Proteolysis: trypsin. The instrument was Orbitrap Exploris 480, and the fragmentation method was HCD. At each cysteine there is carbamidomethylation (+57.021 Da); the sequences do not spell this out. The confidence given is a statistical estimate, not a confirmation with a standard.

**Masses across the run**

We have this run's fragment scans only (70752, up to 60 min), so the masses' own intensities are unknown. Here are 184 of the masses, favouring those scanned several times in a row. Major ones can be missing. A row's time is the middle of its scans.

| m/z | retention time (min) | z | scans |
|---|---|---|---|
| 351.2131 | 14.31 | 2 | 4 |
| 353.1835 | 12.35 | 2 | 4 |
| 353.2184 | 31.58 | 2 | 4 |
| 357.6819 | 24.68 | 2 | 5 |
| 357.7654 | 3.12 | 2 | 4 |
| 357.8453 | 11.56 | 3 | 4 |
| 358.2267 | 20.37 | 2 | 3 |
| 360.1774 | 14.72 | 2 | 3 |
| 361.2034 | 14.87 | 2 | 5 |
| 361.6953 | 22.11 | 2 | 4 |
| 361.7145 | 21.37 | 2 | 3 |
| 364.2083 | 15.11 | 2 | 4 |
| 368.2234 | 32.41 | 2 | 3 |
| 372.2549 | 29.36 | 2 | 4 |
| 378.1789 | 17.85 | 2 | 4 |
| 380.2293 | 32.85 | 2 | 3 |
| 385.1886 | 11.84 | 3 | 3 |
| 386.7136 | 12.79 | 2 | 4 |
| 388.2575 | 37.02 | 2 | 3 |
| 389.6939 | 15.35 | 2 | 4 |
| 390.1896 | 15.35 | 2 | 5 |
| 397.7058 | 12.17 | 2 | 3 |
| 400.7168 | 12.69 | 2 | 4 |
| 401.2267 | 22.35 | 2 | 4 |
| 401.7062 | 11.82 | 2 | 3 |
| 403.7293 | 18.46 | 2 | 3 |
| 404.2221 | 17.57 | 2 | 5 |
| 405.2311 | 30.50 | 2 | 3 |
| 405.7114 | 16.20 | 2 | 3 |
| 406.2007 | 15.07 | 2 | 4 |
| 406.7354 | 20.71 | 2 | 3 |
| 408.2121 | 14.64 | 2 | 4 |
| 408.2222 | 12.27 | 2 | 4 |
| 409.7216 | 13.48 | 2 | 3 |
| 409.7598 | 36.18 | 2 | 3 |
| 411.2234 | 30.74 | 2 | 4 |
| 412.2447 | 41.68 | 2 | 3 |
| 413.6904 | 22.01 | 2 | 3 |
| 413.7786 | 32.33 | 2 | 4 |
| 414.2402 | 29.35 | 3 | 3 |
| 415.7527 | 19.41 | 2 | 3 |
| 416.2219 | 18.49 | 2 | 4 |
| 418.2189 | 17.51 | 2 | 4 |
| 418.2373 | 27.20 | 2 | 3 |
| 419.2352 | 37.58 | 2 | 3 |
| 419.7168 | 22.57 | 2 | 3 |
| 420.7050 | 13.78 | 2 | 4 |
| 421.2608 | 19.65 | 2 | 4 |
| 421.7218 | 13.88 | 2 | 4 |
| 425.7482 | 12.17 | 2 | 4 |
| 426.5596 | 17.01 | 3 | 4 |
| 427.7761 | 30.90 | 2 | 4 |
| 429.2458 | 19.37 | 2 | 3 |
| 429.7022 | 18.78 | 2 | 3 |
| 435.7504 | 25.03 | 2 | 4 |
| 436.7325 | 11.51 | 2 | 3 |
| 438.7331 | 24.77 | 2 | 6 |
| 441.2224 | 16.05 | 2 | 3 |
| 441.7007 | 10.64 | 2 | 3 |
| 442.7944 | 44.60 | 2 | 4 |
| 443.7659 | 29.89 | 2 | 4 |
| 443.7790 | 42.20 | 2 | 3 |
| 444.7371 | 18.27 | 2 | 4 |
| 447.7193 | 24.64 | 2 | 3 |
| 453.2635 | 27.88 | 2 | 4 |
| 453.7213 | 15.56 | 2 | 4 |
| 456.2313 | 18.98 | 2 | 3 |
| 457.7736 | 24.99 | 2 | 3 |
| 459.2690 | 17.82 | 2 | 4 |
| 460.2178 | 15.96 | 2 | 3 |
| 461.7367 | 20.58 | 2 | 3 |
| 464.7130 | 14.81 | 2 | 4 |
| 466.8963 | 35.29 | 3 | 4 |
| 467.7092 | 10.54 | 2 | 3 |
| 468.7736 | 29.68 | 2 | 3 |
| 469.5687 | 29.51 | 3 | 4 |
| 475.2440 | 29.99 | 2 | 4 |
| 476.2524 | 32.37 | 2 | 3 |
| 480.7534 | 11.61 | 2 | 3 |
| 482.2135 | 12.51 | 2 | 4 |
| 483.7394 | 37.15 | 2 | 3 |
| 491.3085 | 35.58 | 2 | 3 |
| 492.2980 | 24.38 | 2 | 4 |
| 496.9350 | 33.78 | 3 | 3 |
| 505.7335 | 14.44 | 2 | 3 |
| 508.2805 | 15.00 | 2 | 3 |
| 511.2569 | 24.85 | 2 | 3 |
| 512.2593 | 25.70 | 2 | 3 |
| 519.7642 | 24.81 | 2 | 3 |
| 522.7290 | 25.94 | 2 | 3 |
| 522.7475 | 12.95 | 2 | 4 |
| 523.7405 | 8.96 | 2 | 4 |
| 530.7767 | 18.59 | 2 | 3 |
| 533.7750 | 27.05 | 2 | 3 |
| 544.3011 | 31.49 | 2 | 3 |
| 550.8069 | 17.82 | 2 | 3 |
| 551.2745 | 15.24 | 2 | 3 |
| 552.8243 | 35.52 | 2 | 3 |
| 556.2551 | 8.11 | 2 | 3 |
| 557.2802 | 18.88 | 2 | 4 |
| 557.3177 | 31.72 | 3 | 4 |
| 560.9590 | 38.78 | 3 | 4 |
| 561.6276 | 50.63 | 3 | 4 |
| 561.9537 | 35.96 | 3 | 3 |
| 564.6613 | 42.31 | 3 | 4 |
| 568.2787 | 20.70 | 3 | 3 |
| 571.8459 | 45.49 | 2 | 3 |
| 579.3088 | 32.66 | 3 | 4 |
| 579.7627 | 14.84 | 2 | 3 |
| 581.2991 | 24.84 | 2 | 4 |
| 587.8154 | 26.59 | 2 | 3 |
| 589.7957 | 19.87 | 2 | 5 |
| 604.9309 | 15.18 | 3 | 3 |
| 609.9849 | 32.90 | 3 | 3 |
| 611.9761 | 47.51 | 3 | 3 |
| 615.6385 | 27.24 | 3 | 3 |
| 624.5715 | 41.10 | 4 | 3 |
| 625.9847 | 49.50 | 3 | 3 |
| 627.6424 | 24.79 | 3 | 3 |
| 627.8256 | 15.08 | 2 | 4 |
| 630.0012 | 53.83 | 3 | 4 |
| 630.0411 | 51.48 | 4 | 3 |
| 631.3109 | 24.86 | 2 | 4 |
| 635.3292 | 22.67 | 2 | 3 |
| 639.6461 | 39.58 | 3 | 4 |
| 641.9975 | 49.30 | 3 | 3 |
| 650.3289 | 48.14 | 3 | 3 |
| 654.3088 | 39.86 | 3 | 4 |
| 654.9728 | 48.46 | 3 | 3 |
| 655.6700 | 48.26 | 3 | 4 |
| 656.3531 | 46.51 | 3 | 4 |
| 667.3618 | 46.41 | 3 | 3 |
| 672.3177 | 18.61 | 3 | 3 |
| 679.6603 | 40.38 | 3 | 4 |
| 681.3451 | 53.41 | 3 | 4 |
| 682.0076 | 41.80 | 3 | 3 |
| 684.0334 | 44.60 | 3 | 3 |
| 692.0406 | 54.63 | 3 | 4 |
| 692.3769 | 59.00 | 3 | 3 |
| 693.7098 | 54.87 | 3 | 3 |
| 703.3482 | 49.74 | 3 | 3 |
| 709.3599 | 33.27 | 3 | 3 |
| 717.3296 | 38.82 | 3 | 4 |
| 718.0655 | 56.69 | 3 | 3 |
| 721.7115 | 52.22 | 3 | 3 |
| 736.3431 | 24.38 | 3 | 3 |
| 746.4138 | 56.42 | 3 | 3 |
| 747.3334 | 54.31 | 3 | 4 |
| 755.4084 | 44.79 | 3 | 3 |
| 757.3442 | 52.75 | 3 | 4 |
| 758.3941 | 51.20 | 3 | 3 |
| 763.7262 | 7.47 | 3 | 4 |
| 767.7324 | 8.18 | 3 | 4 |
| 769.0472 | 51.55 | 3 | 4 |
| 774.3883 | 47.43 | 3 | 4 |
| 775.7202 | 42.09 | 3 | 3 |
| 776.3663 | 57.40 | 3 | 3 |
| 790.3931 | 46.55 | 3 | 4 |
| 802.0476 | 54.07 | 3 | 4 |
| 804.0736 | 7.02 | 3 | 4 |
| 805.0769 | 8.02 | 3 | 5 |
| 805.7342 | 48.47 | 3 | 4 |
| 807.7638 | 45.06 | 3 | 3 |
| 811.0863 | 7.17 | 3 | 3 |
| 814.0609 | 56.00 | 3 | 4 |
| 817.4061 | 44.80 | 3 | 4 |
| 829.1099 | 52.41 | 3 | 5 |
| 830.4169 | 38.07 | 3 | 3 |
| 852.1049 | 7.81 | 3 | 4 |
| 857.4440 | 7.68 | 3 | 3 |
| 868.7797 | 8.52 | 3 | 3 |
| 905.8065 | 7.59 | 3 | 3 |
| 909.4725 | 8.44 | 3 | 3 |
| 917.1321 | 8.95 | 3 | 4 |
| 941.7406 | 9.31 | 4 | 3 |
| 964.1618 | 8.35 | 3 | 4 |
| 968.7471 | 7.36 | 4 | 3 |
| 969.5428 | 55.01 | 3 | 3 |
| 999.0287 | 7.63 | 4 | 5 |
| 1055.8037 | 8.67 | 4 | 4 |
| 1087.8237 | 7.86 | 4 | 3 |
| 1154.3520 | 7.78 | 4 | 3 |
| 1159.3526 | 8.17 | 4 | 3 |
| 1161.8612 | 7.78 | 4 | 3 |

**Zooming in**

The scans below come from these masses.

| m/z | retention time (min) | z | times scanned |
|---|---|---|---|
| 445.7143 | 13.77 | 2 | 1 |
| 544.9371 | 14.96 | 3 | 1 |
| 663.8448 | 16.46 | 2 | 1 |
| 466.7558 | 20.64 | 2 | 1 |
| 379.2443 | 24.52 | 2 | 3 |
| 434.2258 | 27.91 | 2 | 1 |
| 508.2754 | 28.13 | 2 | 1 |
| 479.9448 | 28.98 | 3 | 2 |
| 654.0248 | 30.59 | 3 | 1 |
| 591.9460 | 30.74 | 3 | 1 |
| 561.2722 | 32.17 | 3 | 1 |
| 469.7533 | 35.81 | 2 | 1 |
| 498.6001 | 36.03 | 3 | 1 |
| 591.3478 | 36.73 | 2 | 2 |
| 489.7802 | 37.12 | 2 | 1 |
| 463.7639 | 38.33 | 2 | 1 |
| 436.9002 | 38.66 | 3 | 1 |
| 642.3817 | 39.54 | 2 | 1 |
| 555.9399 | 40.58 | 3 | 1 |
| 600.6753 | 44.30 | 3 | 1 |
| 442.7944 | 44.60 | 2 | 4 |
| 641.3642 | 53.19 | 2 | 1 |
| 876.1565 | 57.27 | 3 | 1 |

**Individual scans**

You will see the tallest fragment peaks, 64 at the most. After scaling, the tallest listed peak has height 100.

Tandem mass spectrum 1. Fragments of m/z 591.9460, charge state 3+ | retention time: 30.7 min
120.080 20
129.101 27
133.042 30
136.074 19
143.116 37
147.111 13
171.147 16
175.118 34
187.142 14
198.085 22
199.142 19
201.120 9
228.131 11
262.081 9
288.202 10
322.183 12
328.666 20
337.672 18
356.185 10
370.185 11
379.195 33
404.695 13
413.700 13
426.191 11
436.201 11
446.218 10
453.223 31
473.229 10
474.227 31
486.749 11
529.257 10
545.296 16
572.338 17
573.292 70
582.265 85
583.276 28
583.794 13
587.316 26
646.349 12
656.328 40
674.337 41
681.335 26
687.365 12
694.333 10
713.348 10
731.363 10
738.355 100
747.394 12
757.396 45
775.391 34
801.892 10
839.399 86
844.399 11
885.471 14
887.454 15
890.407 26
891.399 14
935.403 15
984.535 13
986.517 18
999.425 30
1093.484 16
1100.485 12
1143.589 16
Ion assignments: y1 = 175.118, y2 = 322.183, y3 = 453.223, y4 = 582.265, y5 = 681.335, y6 = 738.355, y7 = 839.399, y8 = 999.425, y9 = 1100.485, b4 = 474.227, b5 = 573.292, b6 = 674.337, b6^2 = 337.672, b7 = 775.391, b8 = 935.403, b10 = 1093.484, y3-NH3 = 436.201, b6-H2O = 656.328, b6-H2O^2 = 328.666, b7-H2O^2 = 379.195, a5 = 545.296, a6 = 646.349, a7 = 747.394, int TV = 201.120, int TC = 262.081, imm. F = 120.080, imm. C(cam) = 133.042
Rank 1: RDTTVTTCTGVEMFR, probability 0.99

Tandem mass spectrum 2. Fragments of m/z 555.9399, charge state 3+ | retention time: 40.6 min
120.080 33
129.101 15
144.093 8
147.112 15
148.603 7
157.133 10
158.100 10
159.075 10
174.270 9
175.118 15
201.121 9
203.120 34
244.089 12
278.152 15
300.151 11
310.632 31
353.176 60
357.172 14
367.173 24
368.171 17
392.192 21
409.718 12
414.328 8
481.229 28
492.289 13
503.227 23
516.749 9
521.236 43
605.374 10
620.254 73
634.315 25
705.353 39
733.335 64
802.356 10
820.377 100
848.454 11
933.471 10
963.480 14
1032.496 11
Ion assignments: y1 = 147.112, y2 = 278.152, y3 = 392.192, y4 = 521.236, y5 = 634.315, y6 = 705.353, y6^2 = 353.176, y7 = 820.377, y8 = 933.471, b3 = 368.171, b5 = 620.254, b5^2 = 310.632, b6 = 733.335, b6^2 = 367.173, b8^2 = 481.229, b9 = 1032.496, b9^2 = 516.749, y1-H2O = 129.101, y4-H2O = 503.227, y7-H2O = 802.356, a2 = 203.120, int EN = 244.089, int IDA = 300.151, int IEN = 357.172
Rank 1: MVHHDIIDAIENMK, probability 0.99

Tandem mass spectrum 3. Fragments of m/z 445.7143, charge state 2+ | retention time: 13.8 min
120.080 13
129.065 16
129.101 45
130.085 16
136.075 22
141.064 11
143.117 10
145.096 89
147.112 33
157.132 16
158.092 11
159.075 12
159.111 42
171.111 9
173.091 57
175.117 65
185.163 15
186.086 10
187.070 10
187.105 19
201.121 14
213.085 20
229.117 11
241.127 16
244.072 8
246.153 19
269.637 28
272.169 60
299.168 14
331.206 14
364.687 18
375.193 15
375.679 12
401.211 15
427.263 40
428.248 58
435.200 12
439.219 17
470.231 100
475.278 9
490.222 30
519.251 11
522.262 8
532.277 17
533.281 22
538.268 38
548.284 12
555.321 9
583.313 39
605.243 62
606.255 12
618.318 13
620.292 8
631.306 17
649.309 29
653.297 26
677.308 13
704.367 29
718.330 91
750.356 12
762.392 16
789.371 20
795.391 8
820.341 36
Ion assignments: y1 = 175.117, y2 = 246.153, y3 = 375.193, y4 = 490.222, y5 = 605.243, y6 = 718.330, y7 = 789.371, b2 = 173.091, b4 = 401.211, y1-NH3 = 158.092, a2 = 145.096
Rank 1: TALDDEAR, probability 0.99

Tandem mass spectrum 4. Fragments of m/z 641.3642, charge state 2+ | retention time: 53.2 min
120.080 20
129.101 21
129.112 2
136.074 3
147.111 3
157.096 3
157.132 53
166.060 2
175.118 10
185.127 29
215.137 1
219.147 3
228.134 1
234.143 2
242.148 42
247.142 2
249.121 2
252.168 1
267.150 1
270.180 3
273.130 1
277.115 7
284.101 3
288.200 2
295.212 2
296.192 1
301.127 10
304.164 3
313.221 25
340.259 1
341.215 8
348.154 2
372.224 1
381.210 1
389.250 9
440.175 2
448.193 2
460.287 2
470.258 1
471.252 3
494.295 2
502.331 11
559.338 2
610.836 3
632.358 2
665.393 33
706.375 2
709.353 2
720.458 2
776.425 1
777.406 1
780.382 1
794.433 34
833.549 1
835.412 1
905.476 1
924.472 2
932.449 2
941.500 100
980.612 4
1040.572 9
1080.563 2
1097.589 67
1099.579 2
Ion assignments: y1 = 175.118, y2 = 288.200, y3 = 389.250, y4 = 502.331, y5 = 665.393, y6 = 794.433, y7 = 941.500, y7^2 = 471.252, y8 = 1040.572, y9 = 1097.589, b2 = 185.127, b3 = 242.148, b4 = 341.215, b7 = 780.382, y3-NH3 = 372.224, y6-H2O = 776.425, y6-NH3 = 777.406, y7-NH3 = 924.472, y9-NH3 = 1080.563, a2 = 157.132, a4 = 313.221, parent-H2O^2 = 632.358, int GV-CO = 129.101, int GV = 157.096, int IT = 215.137, int VF-CO = 219.147, int VF = 247.142, int FE-CO = 249.121, int IGV = 270.180, int FE = 277.115, int GVF = 304.164, int FEY = 440.175, imm. F = 120.080, imm. R = 129.112, imm. Y = 136.074
Rank 1: AIGVFEYITLR, probability 0.99

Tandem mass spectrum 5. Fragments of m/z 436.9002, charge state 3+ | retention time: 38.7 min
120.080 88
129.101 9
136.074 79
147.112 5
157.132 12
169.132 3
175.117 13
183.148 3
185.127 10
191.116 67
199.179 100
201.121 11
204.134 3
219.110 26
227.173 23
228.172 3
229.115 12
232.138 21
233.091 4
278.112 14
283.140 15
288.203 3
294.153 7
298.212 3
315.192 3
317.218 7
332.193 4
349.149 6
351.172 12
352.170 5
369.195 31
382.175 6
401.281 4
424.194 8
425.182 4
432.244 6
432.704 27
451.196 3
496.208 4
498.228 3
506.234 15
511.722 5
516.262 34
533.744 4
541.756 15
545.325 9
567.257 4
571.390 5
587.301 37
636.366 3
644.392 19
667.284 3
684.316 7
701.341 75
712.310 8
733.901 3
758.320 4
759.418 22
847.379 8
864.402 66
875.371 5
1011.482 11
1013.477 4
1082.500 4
Ion assignments: y1 = 175.117, y2 = 232.138, y3 = 369.195, y4 = 516.262, y5 = 587.301, y5^2 = 294.153, y6 = 701.341, y6^2 = 351.172, y7 = 864.402, y7^2 = 432.704, y8^2 = 506.234, y9 = 1082.500, y9^2 = 541.756, b2 = 227.173, b3 = 298.212, y3-NH3 = 352.170, y6-NH3 = 684.316, y7-NH3 = 847.379, y7-NH3^2 = 424.194, a2 = 199.179, int IA-CO = 157.132, int IA = 185.127, int AF-CO = 191.116, int AF = 219.110, int YN = 278.112, int IAF = 332.193, int YNA = 349.149, imm. F = 120.080, imm. Y = 136.074
Rank 1: IIAFYNAFHGR, probability 0.99
Likely also present: LDVLDGLK (2+), giving y1 = 147.112, b2 = 229.115, y3 = 317.218, y4 = 432.244, y5 = 545.325, y6 = 644.392, y7 = 759.418

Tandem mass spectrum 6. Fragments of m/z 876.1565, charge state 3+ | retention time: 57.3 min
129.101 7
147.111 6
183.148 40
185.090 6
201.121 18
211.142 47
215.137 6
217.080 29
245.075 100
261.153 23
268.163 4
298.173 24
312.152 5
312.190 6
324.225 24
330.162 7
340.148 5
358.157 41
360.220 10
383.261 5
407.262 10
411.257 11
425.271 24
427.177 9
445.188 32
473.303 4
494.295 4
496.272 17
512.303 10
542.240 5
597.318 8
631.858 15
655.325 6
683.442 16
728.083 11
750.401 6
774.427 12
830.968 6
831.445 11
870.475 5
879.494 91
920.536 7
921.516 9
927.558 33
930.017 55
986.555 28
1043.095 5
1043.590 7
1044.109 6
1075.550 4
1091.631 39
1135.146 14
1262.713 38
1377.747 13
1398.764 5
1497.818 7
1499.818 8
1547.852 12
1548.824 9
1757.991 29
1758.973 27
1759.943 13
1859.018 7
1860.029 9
Ion assignments: y1 = 147.111, y2 = 261.153, y3 = 360.220, y4 = 473.303, y6 = 683.442, y8 = 927.558, y11 = 1262.713, y11^2 = 631.858, y12 = 1377.747, y14 = 1547.852, y14^2 = 774.427, y15^2 = 830.968, y16 = 1757.991, y16^2 = 879.494, y17 = 1859.018, y17^2 = 930.017, y18^2 = 986.555, y19^2 = 1043.095, y20^2 = 1091.631, y21^2 = 1135.146, b2 = 245.075, b3 = 358.157, b4 = 445.188, b5 = 542.240, b6 = 655.325, y1-H2O = 129.101, b3-H2O = 340.148, b4-H2O = 427.177, b7-H2O = 750.401, a2 = 217.080, a3 = 330.162, parent-NH3^3 = 870.475, int PI-CO = 183.148, int SP = 185.090, int IS = 201.121, int PI = 211.142, int IT = 215.137, int PIG = 268.163, int ISP = 298.173, int ITP = 312.190, int PII = 324.225, int ISPI = 411.257, int PIIT = 425.271, int PIGLD = 496.272, y19^2+i = 1043.590, y17+i = 1860.029
Rank 1: DEISPIITPIGLDPTHPFPLLVNK, probability 0.99

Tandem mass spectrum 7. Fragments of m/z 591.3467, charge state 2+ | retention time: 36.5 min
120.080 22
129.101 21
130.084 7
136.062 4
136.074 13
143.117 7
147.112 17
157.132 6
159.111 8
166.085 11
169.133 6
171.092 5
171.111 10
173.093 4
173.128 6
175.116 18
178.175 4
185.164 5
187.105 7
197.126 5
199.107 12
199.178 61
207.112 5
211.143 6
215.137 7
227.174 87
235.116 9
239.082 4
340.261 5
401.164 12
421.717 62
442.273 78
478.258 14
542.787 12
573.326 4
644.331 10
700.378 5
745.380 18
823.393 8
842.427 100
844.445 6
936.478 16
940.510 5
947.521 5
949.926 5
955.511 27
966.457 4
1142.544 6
Ion assignments: y1 = 175.116, y4 = 442.273, y6 = 644.331, y7 = 745.380, y8 = 842.427, y8^2 = 421.717, y9 = 955.511, y9^2 = 478.258, b2 = 227.174, b3 = 340.261, a2 = 199.178, int GL-CO = 143.117, int GL = 171.111, int PT = 199.107, int LP = 211.143, int PTSD = 401.164
Rank 1: LILPTSDPGLR, probability 0.99

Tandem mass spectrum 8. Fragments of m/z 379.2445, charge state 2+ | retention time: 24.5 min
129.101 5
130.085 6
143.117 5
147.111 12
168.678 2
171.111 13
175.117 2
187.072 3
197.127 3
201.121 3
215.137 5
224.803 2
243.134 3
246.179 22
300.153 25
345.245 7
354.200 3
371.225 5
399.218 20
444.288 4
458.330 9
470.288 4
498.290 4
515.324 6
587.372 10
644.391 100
Ion assignments: y1 = 147.111, y2 = 246.179, y3 = 345.245, y4 = 458.330, y5 = 587.372, y6 = 644.391, b2 = 171.111, b3 = 300.153, y1-H2O = 129.101, y1-NH3 = 130.085, a2 = 143.117, int GE = 187.072, int GELV = 399.218
Rank 1: IGELVVK, probability 0.98

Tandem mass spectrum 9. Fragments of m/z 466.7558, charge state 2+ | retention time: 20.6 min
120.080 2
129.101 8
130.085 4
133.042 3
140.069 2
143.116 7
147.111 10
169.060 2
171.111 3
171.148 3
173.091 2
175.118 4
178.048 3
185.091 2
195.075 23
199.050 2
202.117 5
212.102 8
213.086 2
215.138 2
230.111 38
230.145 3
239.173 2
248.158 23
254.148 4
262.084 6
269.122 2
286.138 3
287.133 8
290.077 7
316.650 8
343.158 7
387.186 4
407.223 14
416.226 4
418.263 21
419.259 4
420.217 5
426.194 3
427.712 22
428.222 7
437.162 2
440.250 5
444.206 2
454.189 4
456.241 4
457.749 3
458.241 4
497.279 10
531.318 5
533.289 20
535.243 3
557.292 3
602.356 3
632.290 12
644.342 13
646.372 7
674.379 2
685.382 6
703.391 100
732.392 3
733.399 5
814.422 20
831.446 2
Ion assignments: y1 = 147.111, y2 = 248.158, y4 = 418.263, y5 = 533.289, y6 = 646.372, y7 = 703.391, y8 = 831.446, y8^2 = 416.226, b2 = 230.111, b3 = 287.133, y1-H2O = 129.101, y1-NH3 = 130.085, y2-H2O = 230.145, y7-H2O = 685.382, y8-NH3 = 814.422, y8-H2O^2 = 407.223, b2-H2O = 212.102, b2-NH3 = 213.086, b3-H2O = 269.122, a2 = 202.117, parent-H2O^2 = 457.749, parent-NH3^2 = 458.241, int GI-CO = 143.116, int GI = 171.111, int LT = 215.138, int GID = 286.138, int GIDG = 343.158, int DGLT = 387.186
Rank 1: TQGIDGLTK, probability 0.99

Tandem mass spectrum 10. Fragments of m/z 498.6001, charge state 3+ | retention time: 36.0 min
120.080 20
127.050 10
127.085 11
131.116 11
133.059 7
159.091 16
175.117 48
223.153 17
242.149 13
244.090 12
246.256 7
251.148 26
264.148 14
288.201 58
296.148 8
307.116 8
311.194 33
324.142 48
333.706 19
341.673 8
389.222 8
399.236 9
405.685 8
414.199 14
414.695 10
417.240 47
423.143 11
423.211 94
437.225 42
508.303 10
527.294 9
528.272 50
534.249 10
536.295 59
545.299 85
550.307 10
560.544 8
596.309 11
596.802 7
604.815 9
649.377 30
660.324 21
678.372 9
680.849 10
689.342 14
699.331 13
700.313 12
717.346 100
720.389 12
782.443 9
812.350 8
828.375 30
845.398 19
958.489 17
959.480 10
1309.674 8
Ion assignments: y1 = 175.117, y2 = 288.201, y3 = 417.240, y4 = 545.299, y5 = 660.324, y6 = 717.346, y7 = 845.398, y8 = 958.489, y10^2 = 604.815, b3 = 423.211, b4 = 536.295, b5 = 649.377, b6^2 = 389.222, y3-H2O = 399.236, y4-H2O = 527.294, y4-NH3 = 528.272, y4-H2O^2 = 264.148, y6-H2O = 699.331, y6-NH3 = 700.313, y7-NH3 = 828.375, y7-H2O^2 = 414.199, y7-NH3^2 = 414.695, y10-NH3^2 = 596.309, y11-NH3^2 = 689.342, a4 = 508.303, int HI-CO = 223.153, int LQ = 242.149, int DQ = 244.090, int HI = 251.148, int WH-CO = 296.148, int WH = 324.142, int WHI = 437.225, int WHIL = 550.307, imm. W = 159.091
Rank 1: VWHILQGDQELR, probability 0.99

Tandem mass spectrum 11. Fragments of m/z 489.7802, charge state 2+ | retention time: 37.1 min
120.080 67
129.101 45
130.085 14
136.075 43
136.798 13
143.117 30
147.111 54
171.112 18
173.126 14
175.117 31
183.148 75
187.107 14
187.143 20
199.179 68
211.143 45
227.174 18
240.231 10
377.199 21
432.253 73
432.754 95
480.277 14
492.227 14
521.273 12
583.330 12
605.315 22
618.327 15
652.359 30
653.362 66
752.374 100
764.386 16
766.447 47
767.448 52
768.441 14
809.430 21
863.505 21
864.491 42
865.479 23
Ion assignments: y1 = 147.111, y3 = 377.199, y4 = 492.227, y5 = 605.315, y6 = 752.374, y7 = 865.479, b2 = 227.174, y1-H2O = 129.101, y1-NH3 = 130.085, a2 = 199.179, imm. F = 120.080
Rank 1: IIFLDTEK, probability 0.99

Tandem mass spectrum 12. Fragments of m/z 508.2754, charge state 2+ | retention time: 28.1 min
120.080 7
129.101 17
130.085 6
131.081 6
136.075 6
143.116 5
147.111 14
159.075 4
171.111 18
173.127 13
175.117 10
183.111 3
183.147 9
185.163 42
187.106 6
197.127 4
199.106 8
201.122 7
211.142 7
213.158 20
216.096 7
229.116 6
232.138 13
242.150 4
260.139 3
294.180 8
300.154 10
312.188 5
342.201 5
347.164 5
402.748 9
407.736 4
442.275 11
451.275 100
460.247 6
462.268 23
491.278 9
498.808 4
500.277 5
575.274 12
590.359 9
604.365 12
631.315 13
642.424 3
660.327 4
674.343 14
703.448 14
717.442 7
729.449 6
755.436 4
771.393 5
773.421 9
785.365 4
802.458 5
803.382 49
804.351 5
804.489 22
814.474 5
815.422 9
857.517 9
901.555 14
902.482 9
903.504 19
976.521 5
Ion assignments: y1 = 175.117, y2 = 232.138, y3 = 347.164, y4 = 460.247, y5 = 575.274, y6 = 674.343, y7 = 803.382, b2 = 213.158, b3 = 342.201, y7-H2O = 785.365, a2 = 185.163
Rank 1: IVEVDIDGR, probability 0.99

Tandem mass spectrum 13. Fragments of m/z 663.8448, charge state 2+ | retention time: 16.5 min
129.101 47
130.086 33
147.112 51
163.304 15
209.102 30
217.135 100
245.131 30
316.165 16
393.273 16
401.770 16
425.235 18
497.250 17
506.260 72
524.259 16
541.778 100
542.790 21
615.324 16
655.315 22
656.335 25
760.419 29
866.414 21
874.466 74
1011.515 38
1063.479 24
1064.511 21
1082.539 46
Ion assignments: y1 = 147.112, y7 = 760.419, y8 = 874.466, y9 = 1011.515, y9^2 = 506.260, y10 = 1082.539, y10^2 = 541.778, b2 = 245.131, b3 = 316.165, b8 = 866.414, y1-H2O = 129.101, y1-NH3 = 130.086, y9-H2O^2 = 497.250, b10-H2O = 1063.479, a2 = 217.135, int AH = 209.102
Rank 1: MIAHNGEINTVK, probability 0.99

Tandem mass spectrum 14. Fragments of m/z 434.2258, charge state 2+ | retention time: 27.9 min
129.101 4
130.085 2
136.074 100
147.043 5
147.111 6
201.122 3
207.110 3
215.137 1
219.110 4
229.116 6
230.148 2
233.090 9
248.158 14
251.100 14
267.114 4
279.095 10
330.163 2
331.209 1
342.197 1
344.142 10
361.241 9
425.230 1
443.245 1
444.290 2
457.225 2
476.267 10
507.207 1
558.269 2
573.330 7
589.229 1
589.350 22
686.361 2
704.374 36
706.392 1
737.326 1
Ion assignments: y1 = 147.111, y2 = 248.158, y3 = 361.241, y4 = 476.267, y5 = 589.350, y6 = 704.374, b2 = 279.095, b4 = 507.207, y1-H2O = 129.101, y1-NH3 = 130.085, y2-H2O = 230.148, y6-H2O = 686.361, a2 = 251.100, int DI-CO = 201.122, int LT = 215.137, int DI = 229.116, int DLT = 330.163, int IDL = 342.197, int DID = 344.142, int IDLT = 443.245, int DIDL = 457.225, imm. Y = 136.074
Rank 1: YDIDLTK, probability 0.99

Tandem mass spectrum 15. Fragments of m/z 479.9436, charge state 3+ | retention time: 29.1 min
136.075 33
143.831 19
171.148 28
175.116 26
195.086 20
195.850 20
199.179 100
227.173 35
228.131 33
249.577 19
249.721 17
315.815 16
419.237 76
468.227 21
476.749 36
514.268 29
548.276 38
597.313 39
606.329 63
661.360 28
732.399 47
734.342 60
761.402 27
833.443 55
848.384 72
Ion assignments: y1 = 175.116, y5 = 548.276, y6 = 661.360, y7 = 732.399, y8 = 833.443, y10^2 = 514.268, y12^2 = 606.329, b2 = 227.173, y9-H2O^2 = 476.749, y12-H2O^2 = 597.313, a2 = 199.179, int GH = 195.086
Rank 1: LLALGHTAIGQTSR, probability 0.99

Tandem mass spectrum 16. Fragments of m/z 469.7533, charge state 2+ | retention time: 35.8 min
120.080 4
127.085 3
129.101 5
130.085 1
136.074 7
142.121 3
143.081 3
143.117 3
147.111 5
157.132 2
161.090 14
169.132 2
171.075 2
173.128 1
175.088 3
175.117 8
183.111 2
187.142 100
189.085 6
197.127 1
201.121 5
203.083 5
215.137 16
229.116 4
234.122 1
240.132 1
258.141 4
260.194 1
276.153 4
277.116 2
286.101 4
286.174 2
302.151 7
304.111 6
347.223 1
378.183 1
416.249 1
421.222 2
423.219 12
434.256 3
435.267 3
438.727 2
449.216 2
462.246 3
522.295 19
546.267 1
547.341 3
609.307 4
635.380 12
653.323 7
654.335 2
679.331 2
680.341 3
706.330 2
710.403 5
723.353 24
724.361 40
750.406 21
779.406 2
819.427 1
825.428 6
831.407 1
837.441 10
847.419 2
Ion assignments: y1 = 147.111, y2 = 276.153, y3 = 423.219, y4 = 522.295, y5 = 653.323, y6 = 724.361, y7 = 837.441, b2 = 215.137, b3 = 286.174, y1-H2O = 129.101, y1-NH3 = 130.085, y2-H2O = 258.141, y7-H2O = 819.427, b2-H2O = 197.127, a2 = 187.142, int AM-CO = 175.088, int AM = 203.083, int FE = 277.116, int AMV = 302.151, int MVF = 378.183, int AMVF = 449.216, imm. F = 120.080
Rank 1: TLAMVFEK, probability 0.99
Likely also present: LDYLSSLK (2+), giving b2 = 229.116, y2 = 260.194, y3 = 347.223, y4 = 434.256, y5 = 547.341, y6 = 710.403, y7 = 825.428

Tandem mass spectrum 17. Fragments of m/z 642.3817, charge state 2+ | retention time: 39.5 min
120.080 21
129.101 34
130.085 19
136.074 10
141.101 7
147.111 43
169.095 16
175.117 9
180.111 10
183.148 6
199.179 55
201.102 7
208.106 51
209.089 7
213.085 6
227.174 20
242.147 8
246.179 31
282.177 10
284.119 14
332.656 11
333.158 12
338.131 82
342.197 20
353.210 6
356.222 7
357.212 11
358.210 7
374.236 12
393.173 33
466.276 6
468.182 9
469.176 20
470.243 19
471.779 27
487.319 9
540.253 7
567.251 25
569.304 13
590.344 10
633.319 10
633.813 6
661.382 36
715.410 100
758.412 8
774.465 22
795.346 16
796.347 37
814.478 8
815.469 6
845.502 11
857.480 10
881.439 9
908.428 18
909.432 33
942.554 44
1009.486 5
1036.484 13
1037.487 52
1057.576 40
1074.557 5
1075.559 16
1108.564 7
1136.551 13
Ion assignments: y1 = 147.111, y7 = 661.382, y8 = 774.465, y9 = 845.502, y10 = 942.554, y10^2 = 471.779, y11 = 1057.576, b2 = 227.174, b3 = 342.197, y1-H2O = 129.101, y1-NH3 = 130.085, a2 = 199.179, int PAI = 282.177, int DPA = 284.119, int ALAT = 357.212
Rank 1: LIDPAISALATAK, probability 0.99

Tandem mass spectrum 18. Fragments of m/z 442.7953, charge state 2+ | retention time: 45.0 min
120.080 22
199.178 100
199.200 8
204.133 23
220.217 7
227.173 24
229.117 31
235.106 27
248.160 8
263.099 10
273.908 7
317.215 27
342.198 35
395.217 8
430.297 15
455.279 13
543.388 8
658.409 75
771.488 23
Ion assignments: y2 = 204.133, y3 = 317.215, y4 = 430.297, y5 = 543.388, y6 = 658.409, y7 = 771.488, b2 = 227.173, b3 = 342.198, b4 = 455.279, a2 = 199.178, int ID = 229.117
Rank 1: LIDLLLGK, probability 0.50; LLDLIIGK, probability 0.50
Leucine and isoleucine cannot be told apart here.

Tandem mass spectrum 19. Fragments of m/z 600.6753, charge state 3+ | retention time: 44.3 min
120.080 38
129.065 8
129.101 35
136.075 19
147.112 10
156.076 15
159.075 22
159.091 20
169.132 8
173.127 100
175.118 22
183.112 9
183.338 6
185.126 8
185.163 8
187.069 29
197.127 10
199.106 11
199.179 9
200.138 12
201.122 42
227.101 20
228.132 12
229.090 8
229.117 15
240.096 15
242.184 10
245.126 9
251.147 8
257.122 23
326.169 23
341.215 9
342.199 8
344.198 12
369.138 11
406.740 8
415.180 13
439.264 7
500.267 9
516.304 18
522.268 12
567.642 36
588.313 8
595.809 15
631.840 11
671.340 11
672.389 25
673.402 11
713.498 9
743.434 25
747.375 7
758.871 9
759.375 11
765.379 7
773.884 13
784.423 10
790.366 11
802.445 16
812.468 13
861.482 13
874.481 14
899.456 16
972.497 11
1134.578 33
Ion assignments: y1 = 175.118, y4 = 516.304, y6 = 672.389, y7 = 743.434, y8 = 874.481, y10 = 1134.578, y11^2 = 631.840, y14^2 = 802.445, b2 = 197.127, b3 = 326.169, a2 = 169.132, imm. Y = 136.075
Rank 1: VPEVLKPYMAGVEVIR, probability 0.99

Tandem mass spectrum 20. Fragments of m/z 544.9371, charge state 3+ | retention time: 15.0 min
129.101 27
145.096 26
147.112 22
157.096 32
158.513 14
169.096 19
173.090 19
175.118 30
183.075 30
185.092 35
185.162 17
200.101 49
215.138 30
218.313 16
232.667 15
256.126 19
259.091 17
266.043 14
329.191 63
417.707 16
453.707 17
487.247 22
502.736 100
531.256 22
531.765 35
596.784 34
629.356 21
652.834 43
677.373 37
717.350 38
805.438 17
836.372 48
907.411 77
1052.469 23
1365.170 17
Ion assignments: y1 = 175.118, y3 = 329.191, y6 = 677.373, y9^2 = 531.765, y11^2 = 652.834, y12^2 = 717.350, b2 = 200.101, b2-NH3 = 183.075
Rank 1: AQEIEEQQGYKPGR, probability 0.99

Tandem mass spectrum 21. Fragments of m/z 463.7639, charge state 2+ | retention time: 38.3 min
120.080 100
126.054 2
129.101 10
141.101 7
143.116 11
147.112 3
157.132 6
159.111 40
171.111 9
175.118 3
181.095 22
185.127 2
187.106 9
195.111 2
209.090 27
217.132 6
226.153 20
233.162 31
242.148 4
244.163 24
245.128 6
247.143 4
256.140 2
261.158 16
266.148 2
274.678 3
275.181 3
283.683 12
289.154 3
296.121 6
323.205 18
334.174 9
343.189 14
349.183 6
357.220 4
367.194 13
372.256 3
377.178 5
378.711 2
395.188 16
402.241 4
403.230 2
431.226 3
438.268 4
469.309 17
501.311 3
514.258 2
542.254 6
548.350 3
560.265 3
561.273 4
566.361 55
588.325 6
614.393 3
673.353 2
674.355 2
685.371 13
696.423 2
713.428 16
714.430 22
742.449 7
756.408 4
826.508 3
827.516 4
Ion assignments: y1 = 175.118, y3 = 402.241, y4 = 588.325, y5 = 685.371, y5^2 = 343.189, y6 = 756.408, y6^2 = 378.711, b2 = 171.111, b3 = 242.148, a2 = 143.116
Rank 1: GLAPWLNR, probability 0.55

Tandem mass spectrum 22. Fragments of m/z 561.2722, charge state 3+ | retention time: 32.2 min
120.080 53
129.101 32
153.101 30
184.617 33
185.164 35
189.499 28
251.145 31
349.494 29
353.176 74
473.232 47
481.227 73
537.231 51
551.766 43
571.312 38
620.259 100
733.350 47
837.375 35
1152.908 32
Relative to scan 2, this peptide measures about 16.00 Da heavier. Shared peaks include that scan's b5, b6 and b8^2. Shifted by that mass: that scan's y4 to 537.231.
Ion assignments: y4 = 537.231, b5 = 620.259, b6 = 733.350, b8^2 = 481.227, y1-H2O = 129.101, y4-CH4SO = 473.232
Rank 1: MVHHDIIDAIENM[Oxidation]K, probability 0.90

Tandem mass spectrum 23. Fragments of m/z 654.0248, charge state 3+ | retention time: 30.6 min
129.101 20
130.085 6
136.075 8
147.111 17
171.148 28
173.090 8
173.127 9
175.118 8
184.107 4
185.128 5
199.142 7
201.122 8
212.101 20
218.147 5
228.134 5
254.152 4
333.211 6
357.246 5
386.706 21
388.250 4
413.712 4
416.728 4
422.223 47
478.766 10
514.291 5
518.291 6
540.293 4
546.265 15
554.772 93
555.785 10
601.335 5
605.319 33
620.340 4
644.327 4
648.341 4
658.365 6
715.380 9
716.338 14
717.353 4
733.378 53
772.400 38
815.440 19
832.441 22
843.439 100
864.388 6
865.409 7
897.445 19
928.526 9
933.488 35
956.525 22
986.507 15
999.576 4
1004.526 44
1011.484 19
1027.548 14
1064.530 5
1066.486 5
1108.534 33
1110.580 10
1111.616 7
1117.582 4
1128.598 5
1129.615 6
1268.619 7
Ion assignments: y1 = 147.111, y5 = 514.291, y6 = 601.335, y8 = 843.439, y8^2 = 422.223, y9 = 956.525, y9^2 = 478.766, b2 = 185.128, b8 = 933.488, b9 = 1004.526, b10 = 1117.582, y1-H2O = 129.101, y1-NH3 = 130.085, y8-NH3^2 = 413.712, b9-H2O = 986.507, parent-NH3^3 = 648.341, imm. Y = 136.075
Rank 1: IAVLNYQMALLESD[Dehydrated]AAKK, probability 0.20; IAVLNYQMALLES[Dehydrated]DAAKK, probability 0.15
Positional isomers that this scan does not fully resolve.

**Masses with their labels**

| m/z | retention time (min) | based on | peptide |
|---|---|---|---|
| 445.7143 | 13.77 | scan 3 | TALDDEAR |
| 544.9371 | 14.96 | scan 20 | AQEIEEQQGYKPGR |
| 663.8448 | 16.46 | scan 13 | MIAHNGEINTVK |
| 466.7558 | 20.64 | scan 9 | TQGIDGLTK |
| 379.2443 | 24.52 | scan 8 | IGELVVK |
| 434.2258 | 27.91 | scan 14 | YDIDLTK |
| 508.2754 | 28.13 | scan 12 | IVEVDIDGR |
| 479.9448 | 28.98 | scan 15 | LLALGHTAIGQTSR |
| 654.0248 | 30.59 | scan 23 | IAVLNYQMALLESD[Dehydrated]AAKK (only a guess) |
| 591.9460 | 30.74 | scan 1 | RDTTVTTCTGVEMFR |
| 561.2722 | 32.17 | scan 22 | MVHHDIIDAIENM[Oxidation]K |
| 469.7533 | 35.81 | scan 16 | TLAMVFEK |
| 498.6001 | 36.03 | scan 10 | VWHILQGDQELR |
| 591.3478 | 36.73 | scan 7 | LILPTSDPGLR |
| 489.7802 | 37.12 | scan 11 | IIFLDTEK |
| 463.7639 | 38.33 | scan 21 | GLAPWLNR (uncertain) |
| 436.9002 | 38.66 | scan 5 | IIAFYNAFHGR |
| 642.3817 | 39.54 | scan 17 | LIDPAISALATAK |
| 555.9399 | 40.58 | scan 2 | MVHHDIIDAIENMK |
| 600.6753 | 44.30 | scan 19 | VPEVLKPYMAGVEVIR |
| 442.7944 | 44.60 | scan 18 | LIDLLLGK (I or L uncertain) |
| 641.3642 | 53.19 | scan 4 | AIGVFEYITLR |
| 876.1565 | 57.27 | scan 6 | DEISPIITPIGLDPTHPFPLLVNK |